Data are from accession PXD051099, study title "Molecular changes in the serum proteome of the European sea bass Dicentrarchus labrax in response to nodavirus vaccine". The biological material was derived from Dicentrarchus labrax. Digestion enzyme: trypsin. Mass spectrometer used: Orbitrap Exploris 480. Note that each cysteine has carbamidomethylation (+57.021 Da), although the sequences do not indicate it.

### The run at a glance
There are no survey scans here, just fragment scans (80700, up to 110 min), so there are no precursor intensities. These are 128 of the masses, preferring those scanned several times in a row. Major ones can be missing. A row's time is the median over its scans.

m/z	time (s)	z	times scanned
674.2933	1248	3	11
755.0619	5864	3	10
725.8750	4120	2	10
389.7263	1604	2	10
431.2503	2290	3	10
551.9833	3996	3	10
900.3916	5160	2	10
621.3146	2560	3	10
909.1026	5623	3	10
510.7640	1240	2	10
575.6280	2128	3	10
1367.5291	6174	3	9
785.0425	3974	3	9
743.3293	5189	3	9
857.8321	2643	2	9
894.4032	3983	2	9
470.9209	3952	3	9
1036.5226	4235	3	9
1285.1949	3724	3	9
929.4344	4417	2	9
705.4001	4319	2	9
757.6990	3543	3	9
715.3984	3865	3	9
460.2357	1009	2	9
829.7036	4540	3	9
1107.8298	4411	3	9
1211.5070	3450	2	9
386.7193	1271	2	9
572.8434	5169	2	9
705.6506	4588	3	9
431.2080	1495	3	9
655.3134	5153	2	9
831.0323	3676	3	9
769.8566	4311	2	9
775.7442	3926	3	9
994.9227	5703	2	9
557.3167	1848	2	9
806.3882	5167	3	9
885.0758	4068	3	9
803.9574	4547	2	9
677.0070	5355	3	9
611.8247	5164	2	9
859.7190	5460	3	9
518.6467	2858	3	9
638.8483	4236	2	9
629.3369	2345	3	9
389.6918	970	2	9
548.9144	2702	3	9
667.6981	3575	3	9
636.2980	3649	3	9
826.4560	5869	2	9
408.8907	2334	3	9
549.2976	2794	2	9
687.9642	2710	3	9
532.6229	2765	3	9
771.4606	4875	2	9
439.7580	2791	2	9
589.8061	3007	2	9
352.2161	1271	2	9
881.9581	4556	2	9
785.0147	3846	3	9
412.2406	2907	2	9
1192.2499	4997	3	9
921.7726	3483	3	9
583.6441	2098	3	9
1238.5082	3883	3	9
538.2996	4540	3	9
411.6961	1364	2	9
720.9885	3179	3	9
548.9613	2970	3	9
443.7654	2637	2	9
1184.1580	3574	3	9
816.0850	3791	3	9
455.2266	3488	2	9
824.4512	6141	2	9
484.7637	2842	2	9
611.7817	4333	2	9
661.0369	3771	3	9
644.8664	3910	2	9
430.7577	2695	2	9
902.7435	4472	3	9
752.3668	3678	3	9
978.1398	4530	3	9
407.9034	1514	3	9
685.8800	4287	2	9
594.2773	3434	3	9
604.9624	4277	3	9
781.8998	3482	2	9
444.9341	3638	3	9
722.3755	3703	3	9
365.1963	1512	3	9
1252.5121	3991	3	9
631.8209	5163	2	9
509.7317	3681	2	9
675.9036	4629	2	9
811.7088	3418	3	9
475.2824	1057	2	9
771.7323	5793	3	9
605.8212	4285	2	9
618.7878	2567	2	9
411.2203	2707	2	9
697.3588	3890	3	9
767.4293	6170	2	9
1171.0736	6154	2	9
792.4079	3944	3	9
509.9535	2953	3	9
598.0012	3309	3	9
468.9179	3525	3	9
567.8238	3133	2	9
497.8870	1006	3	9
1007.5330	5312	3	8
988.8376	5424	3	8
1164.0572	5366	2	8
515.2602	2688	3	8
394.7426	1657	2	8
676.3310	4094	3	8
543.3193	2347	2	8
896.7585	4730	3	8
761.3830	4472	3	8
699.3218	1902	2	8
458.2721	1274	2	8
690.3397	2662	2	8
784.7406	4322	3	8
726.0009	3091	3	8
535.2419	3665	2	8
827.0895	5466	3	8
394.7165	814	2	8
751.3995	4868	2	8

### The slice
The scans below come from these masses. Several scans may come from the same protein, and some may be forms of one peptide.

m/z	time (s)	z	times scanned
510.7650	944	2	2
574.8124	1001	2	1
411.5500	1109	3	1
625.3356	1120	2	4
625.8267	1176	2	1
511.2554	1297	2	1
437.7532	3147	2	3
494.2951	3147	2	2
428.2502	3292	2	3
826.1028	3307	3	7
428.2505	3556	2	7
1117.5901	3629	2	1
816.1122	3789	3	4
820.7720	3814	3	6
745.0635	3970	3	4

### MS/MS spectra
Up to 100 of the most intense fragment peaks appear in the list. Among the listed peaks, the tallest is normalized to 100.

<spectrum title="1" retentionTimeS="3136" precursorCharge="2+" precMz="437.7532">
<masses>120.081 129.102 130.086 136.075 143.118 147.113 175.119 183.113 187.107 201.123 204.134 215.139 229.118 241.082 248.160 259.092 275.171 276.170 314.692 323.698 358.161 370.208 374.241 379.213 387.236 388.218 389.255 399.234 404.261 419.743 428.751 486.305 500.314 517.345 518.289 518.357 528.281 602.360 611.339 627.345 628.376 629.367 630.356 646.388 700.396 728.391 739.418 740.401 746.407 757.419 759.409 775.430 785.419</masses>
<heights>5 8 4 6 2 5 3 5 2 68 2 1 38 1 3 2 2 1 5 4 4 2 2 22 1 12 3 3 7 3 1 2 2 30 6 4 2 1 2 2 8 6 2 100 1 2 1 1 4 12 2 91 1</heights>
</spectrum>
Putative peptide: VEELRTK
Probability correct: 99%
Source protein: Apolipoprotein A-I (LOC127362115, A0A8P4GDQ8)
Interpreted peaks: y1 (147.113); y2 (248.160); y3 (404.261); y4 (517.345); y5 (646.388); y5(2+) (323.698); y6 (775.430); y6(2+) (388.218); b2 (229.118); b3 (358.161); b5 (627.345); b6 (728.391); y1-18 (129.102); y1-17 (130.086); y3-17 (387.236); y4-17 (500.314); y5-18 (628.376); y5-17 (629.367); y5-18(2+) (314.692); y6-18 (757.419); y6-18(2+) (379.213); a2 (201.123); a6 (700.396); precursor-18(2+) (428.751); internal-EE-18 (241.082); internal-EE (259.092); internal-ELR (399.234); internal-EELR (528.281)

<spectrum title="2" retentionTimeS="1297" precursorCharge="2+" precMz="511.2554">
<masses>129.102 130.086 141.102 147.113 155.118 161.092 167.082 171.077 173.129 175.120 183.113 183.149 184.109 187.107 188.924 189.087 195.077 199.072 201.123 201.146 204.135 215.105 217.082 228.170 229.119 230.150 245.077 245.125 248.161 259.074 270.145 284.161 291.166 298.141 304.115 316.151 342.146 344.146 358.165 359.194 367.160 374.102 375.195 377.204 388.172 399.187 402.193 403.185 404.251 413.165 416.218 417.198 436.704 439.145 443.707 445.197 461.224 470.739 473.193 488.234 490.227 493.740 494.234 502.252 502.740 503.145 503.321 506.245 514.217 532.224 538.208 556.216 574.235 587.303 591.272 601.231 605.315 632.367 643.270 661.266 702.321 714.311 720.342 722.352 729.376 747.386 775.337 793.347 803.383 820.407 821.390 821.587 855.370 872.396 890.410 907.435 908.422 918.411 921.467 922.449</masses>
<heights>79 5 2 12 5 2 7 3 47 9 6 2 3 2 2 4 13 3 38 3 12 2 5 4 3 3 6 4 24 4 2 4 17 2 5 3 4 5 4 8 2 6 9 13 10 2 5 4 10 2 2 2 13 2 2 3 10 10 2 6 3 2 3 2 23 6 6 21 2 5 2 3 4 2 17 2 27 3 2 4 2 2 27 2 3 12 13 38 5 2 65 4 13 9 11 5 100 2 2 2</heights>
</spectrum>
Putative peptide: ISTN[+0.9840]VEETK
Probability correct: 99%
Source protein: Apolipoprotein A-I (LOC127362115, A0A8P4GDQ8)
Interpreted peaks: y1 (147.113); y2 (248.161); y3 (377.204); y4 (506.245); y5 (605.315); y6 (720.342); y7 (821.390); y8 (908.422); b2 (201.123); b4 (417.198); y1-18 (129.102); y1-17 (130.086); y2-18 (230.150); y3-18 (359.194); y4-18 (488.234); y5-18 (587.303); y7-18 (803.383); y7-18(2+) (402.193); y8-18 (890.410); b2-18 (183.113); b3-18 (284.161); b4-18 (399.187); a2 (173.129); precursor-18(2+) (502.252); precursor-17(2+) (502.740); internal-ST-28 (161.092); internal-ST-18 (171.077); internal-N[+0.9840]V-28 (187.107); internal-ST (189.087); internal-TN[+0.9840]-18 (199.072); internal-N[+0.9840]V (215.105); internal-TN[+0.9840] (217.082); internal-VE (229.119); internal-TN[+0.9840]V-18 (298.141); internal-STN[+0.9840] (304.115); internal-TN[+0.9840]V (316.151); internal-N[+0.9840]VE (344.146); internal-STN[+0.9840]V (403.185); internal-TN[+0.9840]VE (445.197)

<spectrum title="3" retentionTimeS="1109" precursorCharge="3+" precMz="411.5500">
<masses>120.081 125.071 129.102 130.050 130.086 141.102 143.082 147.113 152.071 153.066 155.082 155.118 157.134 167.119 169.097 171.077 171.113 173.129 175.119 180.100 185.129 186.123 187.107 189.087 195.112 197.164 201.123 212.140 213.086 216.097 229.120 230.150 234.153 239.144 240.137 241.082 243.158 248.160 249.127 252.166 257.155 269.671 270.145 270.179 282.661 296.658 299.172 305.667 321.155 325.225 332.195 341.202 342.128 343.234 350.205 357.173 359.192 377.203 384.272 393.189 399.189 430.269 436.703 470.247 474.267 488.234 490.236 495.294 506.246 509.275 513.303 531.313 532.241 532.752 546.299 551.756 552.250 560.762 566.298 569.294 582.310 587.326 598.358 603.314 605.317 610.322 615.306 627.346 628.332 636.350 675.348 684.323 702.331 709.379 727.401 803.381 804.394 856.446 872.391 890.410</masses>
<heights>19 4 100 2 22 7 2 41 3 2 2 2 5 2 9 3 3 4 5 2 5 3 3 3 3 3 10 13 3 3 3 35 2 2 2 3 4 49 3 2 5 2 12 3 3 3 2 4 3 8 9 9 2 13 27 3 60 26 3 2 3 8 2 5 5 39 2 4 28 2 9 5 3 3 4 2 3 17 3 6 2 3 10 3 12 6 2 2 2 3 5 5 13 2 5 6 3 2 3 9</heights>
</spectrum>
Relative to scan 2, the neutral mass is about 211.13 Da heavier. Shared peaks include that scan's y1, y2, y3, y4 and y5. Shifted by that mass: scan 2's b4 to 628.332 (b6 here).
Putative peptide: TKISTN[-17.0265]VEETK
Probability correct: 90%
Source protein: Apolipoprotein A-I (LOC127362115, A0A8P4GDQ8)
Interpreted peaks: y1 (147.113); y2 (248.160); y3 (377.203); y4 (506.246); y5 (605.317); y6 (702.331); y7 (803.381); y8 (890.410); y10(2+) (566.298); b2 (230.150); b3 (343.234); b4 (430.269); b5 (531.313); b6 (628.332); b7 (727.401); b8 (856.446); y1-18 (129.102); y1-17 (130.086); y3-18 (359.192); y3-18(2+) (180.100); y4-18 (488.234); y6-18 (684.323); y7-18(2+) (393.189); y8-18(2+) (436.703); b2-18 (212.140); b3-18 (325.225); b5-18 (513.303); b5-18(2+) (257.155); b6-18 (610.322); b6-18(2+) (305.667); internal-ST-18 (171.077); internal-IS-28 (173.129); internal-ST (189.087); internal-IS (201.123); internal-VE (229.120); internal-ISTN[-17.0265] (399.189)

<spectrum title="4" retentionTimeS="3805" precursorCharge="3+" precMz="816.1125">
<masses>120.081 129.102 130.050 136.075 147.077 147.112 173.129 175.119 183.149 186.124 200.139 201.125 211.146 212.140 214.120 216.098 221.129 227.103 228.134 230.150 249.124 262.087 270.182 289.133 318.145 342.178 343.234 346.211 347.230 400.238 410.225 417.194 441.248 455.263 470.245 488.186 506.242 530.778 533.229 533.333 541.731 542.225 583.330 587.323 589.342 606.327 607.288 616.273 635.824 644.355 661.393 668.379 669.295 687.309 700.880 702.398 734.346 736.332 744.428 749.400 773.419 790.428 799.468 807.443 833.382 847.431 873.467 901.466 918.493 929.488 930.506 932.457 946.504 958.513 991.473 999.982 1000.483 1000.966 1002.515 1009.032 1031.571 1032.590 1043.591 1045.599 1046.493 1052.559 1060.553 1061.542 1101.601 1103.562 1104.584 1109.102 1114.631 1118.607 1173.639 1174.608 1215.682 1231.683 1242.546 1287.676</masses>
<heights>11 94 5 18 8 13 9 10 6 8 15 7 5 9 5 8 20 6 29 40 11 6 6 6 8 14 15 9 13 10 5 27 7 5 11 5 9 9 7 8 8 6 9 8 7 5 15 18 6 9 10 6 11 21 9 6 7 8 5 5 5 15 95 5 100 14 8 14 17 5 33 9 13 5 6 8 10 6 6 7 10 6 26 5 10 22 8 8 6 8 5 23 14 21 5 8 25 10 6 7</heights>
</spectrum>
Putative peptide: TKISTNVEETKTALMPIVESVR
Probability correct: 99%
Source protein: Apolipoprotein A-I (LOC127362115, A0A8P4GDQ8)
Interpreted peaks: y1 (175.119); y5 (589.342); y7 (799.468); y7(2+) (400.238); y8 (930.506); y9 (1043.591); y10 (1114.631); y11 (1215.682); y17(2+) (958.513); y18(2+) (1009.032); y19(2+) (1052.559); y20(2+) (1109.102); b2 (230.150); b3 (343.234); b7 (744.428); b8 (873.467); b9 (1002.515); b10 (1103.562); b17(2+) (929.488); b2-18 (212.140)
Probably mixed in: TNM[+15.9949]ENKFNSMLSLQEQSVSLK (3+, m/z 815.40): y1 (147.112); b2 (216.098); y3 (347.230); y5 (533.333); y6 (661.393); y7 (790.428); y8 (918.493); y9 (1031.571); y10 (1118.607); y11 (1231.683)

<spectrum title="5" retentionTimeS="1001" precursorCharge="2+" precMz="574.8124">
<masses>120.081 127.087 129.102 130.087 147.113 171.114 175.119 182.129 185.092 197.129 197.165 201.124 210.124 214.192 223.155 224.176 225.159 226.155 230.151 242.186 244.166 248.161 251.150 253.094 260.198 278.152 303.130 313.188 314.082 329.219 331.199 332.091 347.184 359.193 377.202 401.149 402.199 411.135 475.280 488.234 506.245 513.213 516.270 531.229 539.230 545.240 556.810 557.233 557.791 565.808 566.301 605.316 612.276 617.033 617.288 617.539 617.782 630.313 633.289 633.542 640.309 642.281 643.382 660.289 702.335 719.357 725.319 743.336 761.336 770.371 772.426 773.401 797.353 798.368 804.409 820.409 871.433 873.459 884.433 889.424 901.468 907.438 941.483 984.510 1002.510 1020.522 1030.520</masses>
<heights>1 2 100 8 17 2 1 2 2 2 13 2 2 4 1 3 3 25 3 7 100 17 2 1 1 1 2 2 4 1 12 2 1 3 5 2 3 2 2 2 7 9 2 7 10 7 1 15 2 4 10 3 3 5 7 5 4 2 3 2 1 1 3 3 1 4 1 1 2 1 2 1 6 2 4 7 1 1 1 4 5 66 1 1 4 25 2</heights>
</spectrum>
Compared with scan 3, this peptide measures about 84.02 Da lighter. Recurring here: that scan's y1, y2, y3, y4 and y5. Shifted by that mass: that scan's b7 to 643.382 (b6 here), b8 to 772.426 (b7 here), y7 to 719.357 (y6 here).
Putative peptide: KISTNVEETK
Probability correct: 99%
Source protein: Apolipoprotein A-I (LOC127362115, A0A8P4GDQ8)
Interpreted peaks: y1 (147.113); y2 (248.161); y3 (377.202); y4 (506.245); y5 (605.316); y6 (719.357); y7 (820.409); y8 (907.438); y9 (1020.522); b2 (242.186); b3 (329.219); b6 (643.382); b7 (772.426); b8 (901.468); b9 (1002.510); y1-18 (129.102); y1-17 (130.087); y2-18 (230.151); y3-18 (359.193); y4-18 (488.234); y6-17 (702.335); y7-17(2+) (402.199); y8-18 (889.424); b2-18 (224.176); b2-17 (225.159); b6-18(2+) (313.188); b8-17 (884.433); b9-18 (984.510); a2 (214.192); precursor-18(2+) (565.808); precursor-17(2+) (566.301); internal-STN (303.130)

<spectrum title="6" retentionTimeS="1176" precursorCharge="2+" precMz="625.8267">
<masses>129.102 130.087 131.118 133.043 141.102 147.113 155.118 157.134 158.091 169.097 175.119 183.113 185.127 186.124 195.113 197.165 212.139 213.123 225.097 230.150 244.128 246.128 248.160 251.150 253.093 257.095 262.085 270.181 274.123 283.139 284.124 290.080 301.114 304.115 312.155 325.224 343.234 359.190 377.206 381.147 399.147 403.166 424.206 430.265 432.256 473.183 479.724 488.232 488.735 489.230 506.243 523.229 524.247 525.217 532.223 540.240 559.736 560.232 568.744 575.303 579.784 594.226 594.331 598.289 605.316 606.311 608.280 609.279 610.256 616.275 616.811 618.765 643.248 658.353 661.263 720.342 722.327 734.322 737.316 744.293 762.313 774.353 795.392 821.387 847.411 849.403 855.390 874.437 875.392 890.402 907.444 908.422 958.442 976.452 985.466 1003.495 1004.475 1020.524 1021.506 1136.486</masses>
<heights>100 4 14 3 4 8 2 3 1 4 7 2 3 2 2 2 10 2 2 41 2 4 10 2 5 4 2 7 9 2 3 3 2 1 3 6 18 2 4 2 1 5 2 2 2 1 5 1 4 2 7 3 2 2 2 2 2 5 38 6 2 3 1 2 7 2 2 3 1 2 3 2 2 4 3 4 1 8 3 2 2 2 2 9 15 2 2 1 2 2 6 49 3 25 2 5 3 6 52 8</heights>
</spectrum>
Relative to scan 2, the neutral mass is about 229.14 Da heavier. The peaks in common include scan 2's y1, y2, y3, y4, y5, y6, y7 and y8. Shifted by that mass: scan 2's b2 to 430.265 (b4 here).
Putative peptide: TKISTN[+0.9840]VEETK
Probability correct: 99%
Source protein: Apolipoprotein A-I (LOC127362115, A0A8P4GDQ8)
Interpreted peaks: y1 (147.113); y2 (248.160); y3 (377.206); y4 (506.243); y5 (605.316); y6 (720.342); y7 (821.387); y8 (908.422); y9 (1021.506); y10(2+) (575.303); b2 (230.150); b3 (343.234); b4 (430.265); b9 (1003.495); y1-18 (129.102); y1-17 (130.087); y3-18 (359.190); y4-18 (488.232); y8-18 (890.402); y9-17 (1004.475); b2-18 (212.139); b2-17 (213.123); b3-18 (325.224); internal-STN[+0.9840] (304.115)

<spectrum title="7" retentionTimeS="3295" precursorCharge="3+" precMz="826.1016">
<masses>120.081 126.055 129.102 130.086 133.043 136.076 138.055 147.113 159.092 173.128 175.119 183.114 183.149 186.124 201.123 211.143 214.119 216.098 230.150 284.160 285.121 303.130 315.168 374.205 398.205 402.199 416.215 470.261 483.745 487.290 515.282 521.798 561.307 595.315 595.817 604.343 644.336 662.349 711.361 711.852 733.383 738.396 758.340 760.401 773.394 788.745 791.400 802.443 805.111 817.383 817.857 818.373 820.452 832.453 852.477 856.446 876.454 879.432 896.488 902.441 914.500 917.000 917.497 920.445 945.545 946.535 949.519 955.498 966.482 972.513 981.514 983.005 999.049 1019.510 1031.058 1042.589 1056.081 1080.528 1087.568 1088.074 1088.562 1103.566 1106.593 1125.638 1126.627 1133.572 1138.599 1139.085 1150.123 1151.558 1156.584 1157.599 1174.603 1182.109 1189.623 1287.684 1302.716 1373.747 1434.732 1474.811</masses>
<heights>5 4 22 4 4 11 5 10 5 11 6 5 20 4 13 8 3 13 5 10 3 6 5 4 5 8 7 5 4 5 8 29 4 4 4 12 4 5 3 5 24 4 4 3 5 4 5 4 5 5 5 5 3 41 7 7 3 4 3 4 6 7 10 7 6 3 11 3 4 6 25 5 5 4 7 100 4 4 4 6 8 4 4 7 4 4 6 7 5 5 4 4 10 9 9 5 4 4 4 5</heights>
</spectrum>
Putative peptide: ISTNVEETKTALM[+15.9949]PIVESVRDK
Probability correct: 99%
Source protein: Apolipoprotein A-I (LOC127362115, A0A8P4GDQ8)
Interpreted peaks: y1 (147.113); y5 (604.343); y6 (733.383); y7 (832.453); y8 (945.545); y9 (1042.589); y9(2+) (521.798); y10 (1189.623); y10(2+) (595.315); y11 (1302.716); y12 (1373.747); y13 (1474.811); y15(2+) (852.477); y16(2+) (917.000); y17(2+) (981.514); y18(2+) (1031.058); y19(2+) (1088.074); y20(2+) (1138.599); y21(2+) (1182.109); b2 (201.123); b4 (416.215); b5 (515.282); b6 (644.336); b10 (1103.566); b11 (1174.603); b12 (1287.684); b13 (1434.732); y1-18 (129.102); y1-17 (130.086); y17-64(2+) (949.519); y17-18(2+) (972.513); y18-64(2+) (999.049); y19-64(2+) (1056.081); y20-64(2+) (1106.593); b2-18 (183.114); b3-18 (284.160); b4-18 (398.205); b11-18 (1156.584); a2 (173.128); a5 (487.290); internal-PI-28 (183.149); internal-NV-28 (186.124); internal-PI (211.143); internal-NV (214.119); internal-TN (216.098); internal-TK (230.150); internal-STN-18 (285.121); internal-STN (303.130); internal-TNV (315.168); internal-STNV (402.199); y10(2+)+i (595.817); y16(2+)+i (917.497)

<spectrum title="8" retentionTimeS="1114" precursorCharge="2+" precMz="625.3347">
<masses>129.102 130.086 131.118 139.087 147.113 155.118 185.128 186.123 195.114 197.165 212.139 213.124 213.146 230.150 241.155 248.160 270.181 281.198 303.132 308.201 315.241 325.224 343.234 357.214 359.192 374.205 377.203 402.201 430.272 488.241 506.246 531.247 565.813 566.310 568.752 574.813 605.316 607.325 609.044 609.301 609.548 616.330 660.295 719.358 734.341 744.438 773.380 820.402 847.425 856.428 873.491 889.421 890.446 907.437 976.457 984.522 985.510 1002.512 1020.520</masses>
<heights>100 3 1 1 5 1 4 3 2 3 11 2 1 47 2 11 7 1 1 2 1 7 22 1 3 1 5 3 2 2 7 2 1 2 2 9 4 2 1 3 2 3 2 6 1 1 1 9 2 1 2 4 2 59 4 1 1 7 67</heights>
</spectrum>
Relative to scan 6, this peptide measures about 0.98 Da lighter. Recurring here: that scan's b2, b3, y1, y2, y3, y4 and y5. Shifted by that mass: scan 6's b9 to 1002.512, y6 to 719.358, y7 to 820.402, y8 to 907.437, y9 to 1020.520.
Putative peptide: TKISTNVEETK
Probability correct: 99%
Source protein: Apolipoprotein A-I (LOC127362115, A0A8P4GDQ8)
Interpreted peaks: y1 (147.113); y2 (248.160); y3 (377.203); y4 (506.246); y5 (605.316); y6 (719.358); y7 (820.402); y8 (907.437); y9 (1020.520); y10(2+) (574.813); b2 (230.150); b3 (343.234); b9 (1002.512); y1-18 (129.102); y1-17 (130.086); y3-18 (359.192); y8-18 (889.421); b2-18 (212.139); b2-17 (213.124); b3-18 (325.224); a3 (315.241); precursor-18(2+) (616.330); internal-STN (303.132); internal-STNV (402.201)

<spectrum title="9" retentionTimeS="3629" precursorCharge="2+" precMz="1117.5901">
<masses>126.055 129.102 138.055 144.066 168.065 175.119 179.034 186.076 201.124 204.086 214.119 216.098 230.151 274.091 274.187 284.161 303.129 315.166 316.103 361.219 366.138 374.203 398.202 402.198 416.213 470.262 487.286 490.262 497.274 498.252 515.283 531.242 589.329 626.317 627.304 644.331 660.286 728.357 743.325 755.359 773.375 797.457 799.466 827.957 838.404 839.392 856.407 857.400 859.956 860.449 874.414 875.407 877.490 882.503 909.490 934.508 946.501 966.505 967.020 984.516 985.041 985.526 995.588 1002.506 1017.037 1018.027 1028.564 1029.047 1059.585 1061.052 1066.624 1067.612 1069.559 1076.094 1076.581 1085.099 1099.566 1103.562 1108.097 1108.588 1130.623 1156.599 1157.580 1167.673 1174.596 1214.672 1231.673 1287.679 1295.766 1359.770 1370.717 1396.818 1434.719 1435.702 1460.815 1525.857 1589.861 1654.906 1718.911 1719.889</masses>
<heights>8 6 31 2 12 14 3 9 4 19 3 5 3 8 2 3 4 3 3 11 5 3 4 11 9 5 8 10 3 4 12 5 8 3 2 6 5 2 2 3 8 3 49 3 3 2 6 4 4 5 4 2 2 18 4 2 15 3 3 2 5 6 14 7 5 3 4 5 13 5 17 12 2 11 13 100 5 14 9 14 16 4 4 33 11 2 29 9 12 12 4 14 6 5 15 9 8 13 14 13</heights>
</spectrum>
Putative peptide: ISTNVEETKTALM[+15.9949]PIVESVR as its M+1 isotope
Probability correct: 99%
Source protein: Apolipoprotein A-I (LOC127362115, A0A8P4GDQ8)
Interpreted peaks: y1 (175.119); y2 (274.187); y3 (361.219); y4 (490.262); y5 (589.329); y7 (799.466); y8 (946.501); y9 (1059.585); y10 (1130.623); y11 (1231.673); y12 (1359.770); y13 (1460.815); y14 (1589.861); y15 (1718.911); y15(2+) (859.956); y16(2+) (909.490); y17(2+) (966.505); y18(2+) (1017.037); b2 (201.124); b4 (416.213); b5 (515.283); b6 (644.331); b7 (773.375); b8 (874.414); b9 (1002.506); b10 (1103.562); b11 (1174.596); b12 (1287.679); b13 (1434.719); y8-64 (882.503); y9-64 (995.588); y10-64 (1066.624); y11-64 (1167.673); y12-64 (1295.766); y13-64 (1396.818); y14-64 (1525.857); y15-64 (1654.906); y15-64(2+) (827.957); y16-64(2+) (877.490); y17-64(2+) (934.508); y18-64(2+) (985.041); b3-18 (284.161); b4-18 (398.202); b5-18 (497.274); b5-17 (498.252); b6-18 (626.317); b6-17 (627.304); b7-18 (755.359); b8-18 (856.407); b8-17 (857.400); b11-18 (1156.599); b11-17 (1157.580); b13-64 (1370.717); a5 (487.286); precursor-64(2+) (1085.099); precursor-18(2+) (1108.097); precursor-17(2+) (1108.588); internal-NV (214.119); internal-TN (216.098); internal-TK (230.151); internal-STN (303.129); internal-TNV (315.166); internal-STNV (402.198)

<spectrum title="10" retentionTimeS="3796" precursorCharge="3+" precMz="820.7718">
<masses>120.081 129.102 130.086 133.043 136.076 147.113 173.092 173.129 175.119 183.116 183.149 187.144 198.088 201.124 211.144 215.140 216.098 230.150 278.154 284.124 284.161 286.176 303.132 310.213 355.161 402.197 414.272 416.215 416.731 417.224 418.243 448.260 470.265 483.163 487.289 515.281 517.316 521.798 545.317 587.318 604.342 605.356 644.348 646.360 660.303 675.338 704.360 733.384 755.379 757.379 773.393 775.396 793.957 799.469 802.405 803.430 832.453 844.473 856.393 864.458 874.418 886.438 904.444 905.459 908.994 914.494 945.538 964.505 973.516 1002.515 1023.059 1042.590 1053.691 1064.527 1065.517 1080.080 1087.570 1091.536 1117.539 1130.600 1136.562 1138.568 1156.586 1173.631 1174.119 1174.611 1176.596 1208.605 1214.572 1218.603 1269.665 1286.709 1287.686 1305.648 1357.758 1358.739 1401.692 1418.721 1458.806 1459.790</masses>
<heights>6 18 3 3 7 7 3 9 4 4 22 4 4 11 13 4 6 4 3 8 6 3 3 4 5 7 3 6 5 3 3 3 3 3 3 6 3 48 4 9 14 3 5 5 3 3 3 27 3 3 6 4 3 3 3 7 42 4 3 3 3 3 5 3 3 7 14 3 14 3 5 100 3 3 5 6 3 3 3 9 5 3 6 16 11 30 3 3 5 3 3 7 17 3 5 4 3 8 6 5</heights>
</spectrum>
Relative to scan 7, this peptide measures about 15.99 Da lighter. Shared peaks include that scan's b12, y1, y5, y6, y7, y8, y9 and y9(2+). Moved by the same mass, divided by the ion's charge: that scan's b13 to 1418.721, y10 to 1173.631, y10(2+) to 587.318, y11 to 1286.709, y12 to 1357.758.
Putative peptide: ISTNVEETKTALMPIVESVRDK
Probability correct: 99%
Source protein: Apolipoprotein A-I (LOC127362115, A0A8P4GDQ8)
Interpreted peaks: y1 (147.113); y3 (418.243); y4 (517.316); y5 (604.342); y6 (733.384); y7 (832.453); y7(2+) (416.731); y8 (945.538); y9 (1042.590); y9(2+) (521.798); y10 (1173.631); y10(2+) (587.318); y11 (1286.709); y12 (1357.758); y13 (1458.806); y14(2+) (793.957); y15(2+) (844.473); y16(2+) (908.994); y17(2+) (973.516); y18(2+) (1023.059); y19(2+) (1080.080); y20(2+) (1130.600); y21(2+) (1174.119); b2 (201.124); b4 (416.215); b5 (515.281); b8 (874.418); b9 (1002.515); b11 (1174.611); b12 (1287.686); b12(2+) (644.348); b13 (1418.721); b16(2+) (864.458); y1-18 (129.102); y1-17 (130.086); y17-18(2+) (964.505); b2-18 (183.116); b3-18 (284.161); b8-18 (856.393); b11-18 (1156.586); b12-18 (1269.665); b13-17 (1401.692); a2 (173.129); a5 (487.289); internal-TA (173.092); internal-PI-28 (183.149); internal-TN-18 (198.088); internal-PI (211.144); internal-TN (216.098); internal-TK (230.150); internal-TAL (286.176); internal-STN (303.132); internal-PIV (310.213); internal-STNV (402.197); internal-KTAL (414.272)

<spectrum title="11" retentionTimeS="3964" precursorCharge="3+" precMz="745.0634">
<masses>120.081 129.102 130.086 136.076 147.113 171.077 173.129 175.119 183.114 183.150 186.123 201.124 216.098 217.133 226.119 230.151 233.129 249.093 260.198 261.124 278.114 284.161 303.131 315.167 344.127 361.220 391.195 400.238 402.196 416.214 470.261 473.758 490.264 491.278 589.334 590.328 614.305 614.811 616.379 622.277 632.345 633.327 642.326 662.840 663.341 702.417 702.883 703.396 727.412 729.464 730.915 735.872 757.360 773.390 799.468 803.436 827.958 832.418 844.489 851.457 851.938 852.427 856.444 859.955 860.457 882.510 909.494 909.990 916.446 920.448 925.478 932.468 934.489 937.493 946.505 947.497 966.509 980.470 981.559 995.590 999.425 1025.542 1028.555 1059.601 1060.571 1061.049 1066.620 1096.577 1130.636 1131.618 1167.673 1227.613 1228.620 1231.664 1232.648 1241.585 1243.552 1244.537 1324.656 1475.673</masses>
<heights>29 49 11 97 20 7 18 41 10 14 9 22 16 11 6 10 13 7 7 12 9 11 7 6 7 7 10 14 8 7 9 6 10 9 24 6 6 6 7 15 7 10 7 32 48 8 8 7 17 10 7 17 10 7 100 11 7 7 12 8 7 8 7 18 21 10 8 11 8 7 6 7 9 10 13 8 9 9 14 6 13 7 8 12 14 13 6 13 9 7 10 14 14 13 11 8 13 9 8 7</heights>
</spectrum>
Against scan 7, this peptide measures about 243.11 Da lighter. Recurring here: scan 7's b2 and b4. Moved by the same mass: that scan's y5 to 361.220 (y3 here), y6 to 490.264 (y4 here), y7 to 589.334 (y5 here), y8 to 702.417 (y6 here), y9 to 799.468 (y7 here).
Putative peptide: ISTNVEETKTALM[+15.9949]PIVESVR
Probability correct: 99%
Source protein: Apolipoprotein A-I (LOC127362115, A0A8P4GDQ8)
Interpreted peaks: y1 (175.119); y3 (361.220); y4 (490.264); y5 (589.334); y6 (702.417); y7 (799.468); y7(2+) (400.238); y8 (946.505); y8(2+) (473.758); y9 (1059.601); y10 (1130.636); y11 (1231.664); y13(2+) (730.915); y15(2+) (859.955); y16(2+) (909.494); y17(2+) (966.509); b2 (201.124); b4 (416.214); y8-64 (882.510); y9-64 (995.590); y11-64 (1167.673); y15-64(2+) (827.958); b2-18 (183.114); b3-18 (284.161); a2 (173.129); internal-STN (303.131); internal-TNV (315.167); y15(2+)+i (860.457); y16(2+)+i (909.990)

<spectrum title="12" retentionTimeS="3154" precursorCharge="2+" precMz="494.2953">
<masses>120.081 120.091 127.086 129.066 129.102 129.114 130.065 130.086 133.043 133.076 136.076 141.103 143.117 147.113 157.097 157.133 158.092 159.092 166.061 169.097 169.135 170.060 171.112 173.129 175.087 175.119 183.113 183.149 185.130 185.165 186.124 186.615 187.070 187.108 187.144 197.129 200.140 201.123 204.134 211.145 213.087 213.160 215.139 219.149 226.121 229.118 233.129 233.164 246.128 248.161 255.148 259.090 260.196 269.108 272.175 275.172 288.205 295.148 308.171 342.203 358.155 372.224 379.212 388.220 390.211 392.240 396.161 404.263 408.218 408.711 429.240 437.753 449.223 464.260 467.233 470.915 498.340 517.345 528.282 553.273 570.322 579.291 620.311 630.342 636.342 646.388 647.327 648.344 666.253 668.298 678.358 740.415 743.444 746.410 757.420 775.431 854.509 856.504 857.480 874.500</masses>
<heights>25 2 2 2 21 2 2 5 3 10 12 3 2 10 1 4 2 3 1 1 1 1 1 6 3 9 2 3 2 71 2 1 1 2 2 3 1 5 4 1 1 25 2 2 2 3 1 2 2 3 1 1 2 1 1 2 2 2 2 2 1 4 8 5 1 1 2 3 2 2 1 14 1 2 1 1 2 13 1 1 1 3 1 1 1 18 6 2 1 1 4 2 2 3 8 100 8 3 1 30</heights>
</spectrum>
Relative to scan 1, the neutral mass is about 113.08 Da heavier. Shared peaks include scan 1's y1, y2, y3, y4, y5, y6 and y6(2+). Moved by the same mass: that scan's b2 to 342.203 (b3 here).
Putative peptide: IVEELRTK
Probability correct: 99%
Source protein: Apolipoprotein A-I (LOC127362115, A0A8P4GDQ8)
Interpreted peaks: y1 (147.113); y2 (248.161); y3 (404.263); y4 (517.345); y5 (646.388); y6 (775.431); y6(2+) (388.220); y7 (874.500); y7(2+) (437.753); b2 (213.160); b3 (342.203); y1-18 (129.102); y1-17 (130.086); y6-18 (757.420); y6-18(2+) (379.212); y7-17 (857.480); y7-17(2+) (429.240); a2 (185.165); internal-VE-28 (201.123); internal-VE (229.118); internal-EE (259.090); imm R (129.114)

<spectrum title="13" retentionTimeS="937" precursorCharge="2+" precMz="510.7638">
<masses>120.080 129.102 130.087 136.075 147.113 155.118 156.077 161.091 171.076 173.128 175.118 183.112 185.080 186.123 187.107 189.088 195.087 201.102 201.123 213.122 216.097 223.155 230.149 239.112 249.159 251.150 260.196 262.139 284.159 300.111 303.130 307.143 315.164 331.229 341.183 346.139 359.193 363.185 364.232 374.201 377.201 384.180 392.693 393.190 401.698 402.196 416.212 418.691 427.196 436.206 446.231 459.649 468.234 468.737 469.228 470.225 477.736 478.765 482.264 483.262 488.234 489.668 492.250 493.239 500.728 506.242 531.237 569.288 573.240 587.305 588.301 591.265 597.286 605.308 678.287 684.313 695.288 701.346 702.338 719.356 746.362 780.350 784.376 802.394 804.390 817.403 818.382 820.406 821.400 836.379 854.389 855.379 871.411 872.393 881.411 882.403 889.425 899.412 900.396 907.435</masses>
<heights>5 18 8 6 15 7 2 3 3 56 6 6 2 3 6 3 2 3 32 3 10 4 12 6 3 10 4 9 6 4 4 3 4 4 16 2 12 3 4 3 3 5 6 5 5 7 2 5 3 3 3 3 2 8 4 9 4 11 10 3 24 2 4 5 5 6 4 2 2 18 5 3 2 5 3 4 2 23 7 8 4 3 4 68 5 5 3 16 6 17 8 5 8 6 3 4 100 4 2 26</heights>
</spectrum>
Compared with scan 2, this peptide measures about 0.98 Da lighter. Shared peaks include that scan's b2, y1, y3, y4 and y5. Shifted by that mass: that scan's b4 to 416.212, y6 to 719.356, y7 to 820.406, y8 to 907.435.
Putative peptide: ISTNVEETK
Probability correct: 99%
Source protein: Apolipoprotein A-I (LOC127362115, A0A8P4GDQ8)
Interpreted peaks: y1 (147.113); y3 (377.201); y4 (506.242); y5 (605.308); y6 (719.356); y7 (820.406); y8 (907.435); b2 (201.123); b4 (416.212); y1-18 (129.102); y1-17 (130.087); y2-18 (230.149); y3-18 (359.193); y4-18 (488.234); y5-18 (587.305); y6-18 (701.346); y6-17 (702.338); y7-18 (802.394); y7-18(2+) (401.698); y7-17(2+) (402.196); y8-18 (889.425); b2-18 (183.112); b3-18 (284.159); a2 (173.128); internal-ST-28 (161.091); internal-ST-18 (171.076); internal-ST (189.088); internal-TN (216.097); internal-STN (303.130); internal-TNV (315.164)

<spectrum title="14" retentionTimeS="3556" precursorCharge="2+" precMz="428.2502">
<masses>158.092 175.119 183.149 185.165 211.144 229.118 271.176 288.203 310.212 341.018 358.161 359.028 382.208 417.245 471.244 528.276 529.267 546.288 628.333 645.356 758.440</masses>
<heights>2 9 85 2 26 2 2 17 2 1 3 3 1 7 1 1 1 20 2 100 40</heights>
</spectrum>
Putative peptide: PIVEELR
Probability correct: 99%
Source protein: Apolipoprotein A-I (LOC127362115, A0A8P4GDQ8)
Interpreted peaks: y1 (175.119); y2 (288.203); y3 (417.245); y4 (546.288); y5 (645.356); y6 (758.440); b2 (211.144); b3 (310.212); y1-17 (158.092); y2-17 (271.176); y4-18 (528.276); y5-17 (628.333); a2 (183.149); internal-VE (229.118); internal-VEE (358.161); internal-IVEE (471.244)

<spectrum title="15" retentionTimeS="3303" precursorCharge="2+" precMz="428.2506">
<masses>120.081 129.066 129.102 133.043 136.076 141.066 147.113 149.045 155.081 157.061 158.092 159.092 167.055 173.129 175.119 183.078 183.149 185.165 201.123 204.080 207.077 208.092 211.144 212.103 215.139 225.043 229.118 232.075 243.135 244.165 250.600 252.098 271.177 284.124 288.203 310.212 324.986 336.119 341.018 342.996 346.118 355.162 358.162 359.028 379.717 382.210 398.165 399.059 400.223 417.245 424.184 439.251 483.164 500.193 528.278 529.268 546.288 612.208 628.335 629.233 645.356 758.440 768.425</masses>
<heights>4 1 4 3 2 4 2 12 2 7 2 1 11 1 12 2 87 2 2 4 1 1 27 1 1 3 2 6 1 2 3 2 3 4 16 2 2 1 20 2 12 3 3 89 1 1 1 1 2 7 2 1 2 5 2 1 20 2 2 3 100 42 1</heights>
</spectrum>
The same precursor as scan 14, but 4 min earlier. Shared peaks include that scan's b2, b3, y1, y2, y3, y4, y5 and y6.
Putative peptide: PIVEELR
Probability correct: 99%
Source protein: Apolipoprotein A-I (LOC127362115, A0A8P4GDQ8)
Interpreted peaks: y1 (175.119); y2 (288.203); y3 (417.245); y4 (546.288); y5 (645.356); y6 (758.440); b2 (211.144); b3 (310.212); b4 (439.251); y1-17 (158.092); y2-17 (271.177); y3-17 (400.223); y4-18 (528.278); y5-17 (628.335); a2 (183.149); internal-VE-28 (201.123); internal-EL-28 (215.139); internal-VE (229.118); internal-EL (243.135); internal-VEE (358.162)

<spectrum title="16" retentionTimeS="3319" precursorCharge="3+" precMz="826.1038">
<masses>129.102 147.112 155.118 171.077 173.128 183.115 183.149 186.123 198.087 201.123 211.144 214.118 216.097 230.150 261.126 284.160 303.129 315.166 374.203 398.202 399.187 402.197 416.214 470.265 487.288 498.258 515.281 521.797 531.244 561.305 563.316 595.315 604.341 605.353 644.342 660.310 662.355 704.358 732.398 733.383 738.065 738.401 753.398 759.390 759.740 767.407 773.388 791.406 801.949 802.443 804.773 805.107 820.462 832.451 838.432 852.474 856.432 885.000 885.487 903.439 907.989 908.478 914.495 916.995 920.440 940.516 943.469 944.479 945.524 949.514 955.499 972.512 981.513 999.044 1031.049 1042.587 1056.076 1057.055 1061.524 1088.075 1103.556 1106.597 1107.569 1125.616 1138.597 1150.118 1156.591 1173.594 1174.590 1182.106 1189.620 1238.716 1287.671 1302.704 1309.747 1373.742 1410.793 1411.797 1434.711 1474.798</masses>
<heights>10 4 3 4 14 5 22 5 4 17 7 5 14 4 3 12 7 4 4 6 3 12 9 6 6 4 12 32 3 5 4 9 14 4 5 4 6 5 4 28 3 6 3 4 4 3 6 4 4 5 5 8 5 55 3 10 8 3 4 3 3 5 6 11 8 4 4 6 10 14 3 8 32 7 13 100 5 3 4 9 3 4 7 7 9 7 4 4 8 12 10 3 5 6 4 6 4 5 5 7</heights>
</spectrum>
Same precursor as scan 7 and at about the same time. The peaks in common include that scan's y13, y15(2+), y16(2+), y17(2+), y18(2+), y19(2+), y20(2+) and y21(2+).
Putative peptide: ISTNVEETKTALM[+15.9949]PIVESVRDK
Probability correct: 99%
Source protein: Apolipoprotein A-I (LOC127362115, A0A8P4GDQ8)
Interpreted peaks: y1 (147.112); y5 (604.341); y6 (733.383); y7 (832.451); y9 (1042.587); y9(2+) (521.797); y10 (1189.620); y10(2+) (595.315); y11 (1302.704); y12 (1373.742); y13 (1474.798); y14(2+) (801.949); y15(2+) (852.474); y16(2+) (916.995); y17(2+) (981.513); y18(2+) (1031.049); y19(2+) (1088.075); y20(2+) (1138.597); y21(2+) (1182.106); b2 (201.123); b4 (416.214); b5 (515.281); b10 (1103.556); b11 (1174.590); b12 (1287.671); b12(2+) (644.342); b13 (1434.711); y1-18 (129.102); y10-64(2+) (563.316); y11-64 (1238.716); y12-64 (1309.747); y13-64 (1410.793); y16-18(2+) (907.989); y16-17(2+) (908.478); y17-64(2+) (949.514); y17-18(2+) (972.512); y18-64(2+) (999.044); y19-64(2+) (1056.076); y20-64(2+) (1106.597); y21-17(2+) (1173.594); b2-18 (183.115); b3-18 (284.160); b4-18 (398.202); b4-17 (399.187); b5-17 (498.258); b11-18 (1156.591); a2 (173.128); a5 (487.288); precursor-64(3+) (804.773); internal-PI-28 (183.149); internal-NV-28 (186.123); internal-TN-18 (198.087); internal-PI (211.144); internal-NV (214.118); internal-TN (216.097); internal-TK (230.150); internal-LM[+15.9949] (261.126); internal-STN (303.129); internal-TNV (315.166); internal-STNV (402.197); precursor-64(3+)+i (805.107); y13-64+i (1411.797)

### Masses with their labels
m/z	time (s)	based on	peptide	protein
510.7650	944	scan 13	ISTNVEETK	Apolipoprotein A-I (A0A8P4GDQ8)
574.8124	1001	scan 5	KISTNVEETK	Apolipoprotein A-I (A0A8P4GDQ8)
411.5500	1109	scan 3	TKISTN[-17.0265]VEETK	Apolipoprotein A-I (A0A8P4GDQ8)
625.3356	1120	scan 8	TKISTNVEETK	Apolipoprotein A-I (A0A8P4GDQ8)
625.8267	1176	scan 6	TKISTN[+0.9840]VEETK	Apolipoprotein A-I (A0A8P4GDQ8)
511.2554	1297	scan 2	ISTN[+0.9840]VEETK	Apolipoprotein A-I (A0A8P4GDQ8)
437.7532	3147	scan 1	VEELRTK	Apolipoprotein A-I (A0A8P4GDQ8)
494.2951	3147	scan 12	IVEELRTK	Apolipoprotein A-I (A0A8P4GDQ8)
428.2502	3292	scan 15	PIVEELR	Apolipoprotein A-I (A0A8P4GDQ8)
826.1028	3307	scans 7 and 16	ISTNVEETKTALM[+15.9949]PIVESVRDK	Apolipoprotein A-I (A0A8P4GDQ8)
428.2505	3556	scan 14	PIVEELR	Apolipoprotein A-I (A0A8P4GDQ8)
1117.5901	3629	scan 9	ISTNVEETKTALM[+15.9949]PIVESVR as its M+1 isotope	Apolipoprotein A-I (A0A8P4GDQ8)
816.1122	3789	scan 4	TKISTNVEETKTALMPIVESVR	Apolipoprotein A-I (A0A8P4GDQ8)
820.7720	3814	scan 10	ISTNVEETKTALMPIVESVRDK	Apolipoprotein A-I (A0A8P4GDQ8)
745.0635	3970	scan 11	ISTNVEETKTALM[+15.9949]PIVESVR	Apolipoprotein A-I (A0A8P4GDQ8)

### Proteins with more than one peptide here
- Scans 1, 2, 3, 4, 5, 6, 7, 8, 9, 10, 11, 12, 13, 14, 15 and 16: 9 peptides of Apolipoprotein A-I (LOC127362115, A0A8P4GDQ8). These scans cover residues 163-193 of its 263 residues.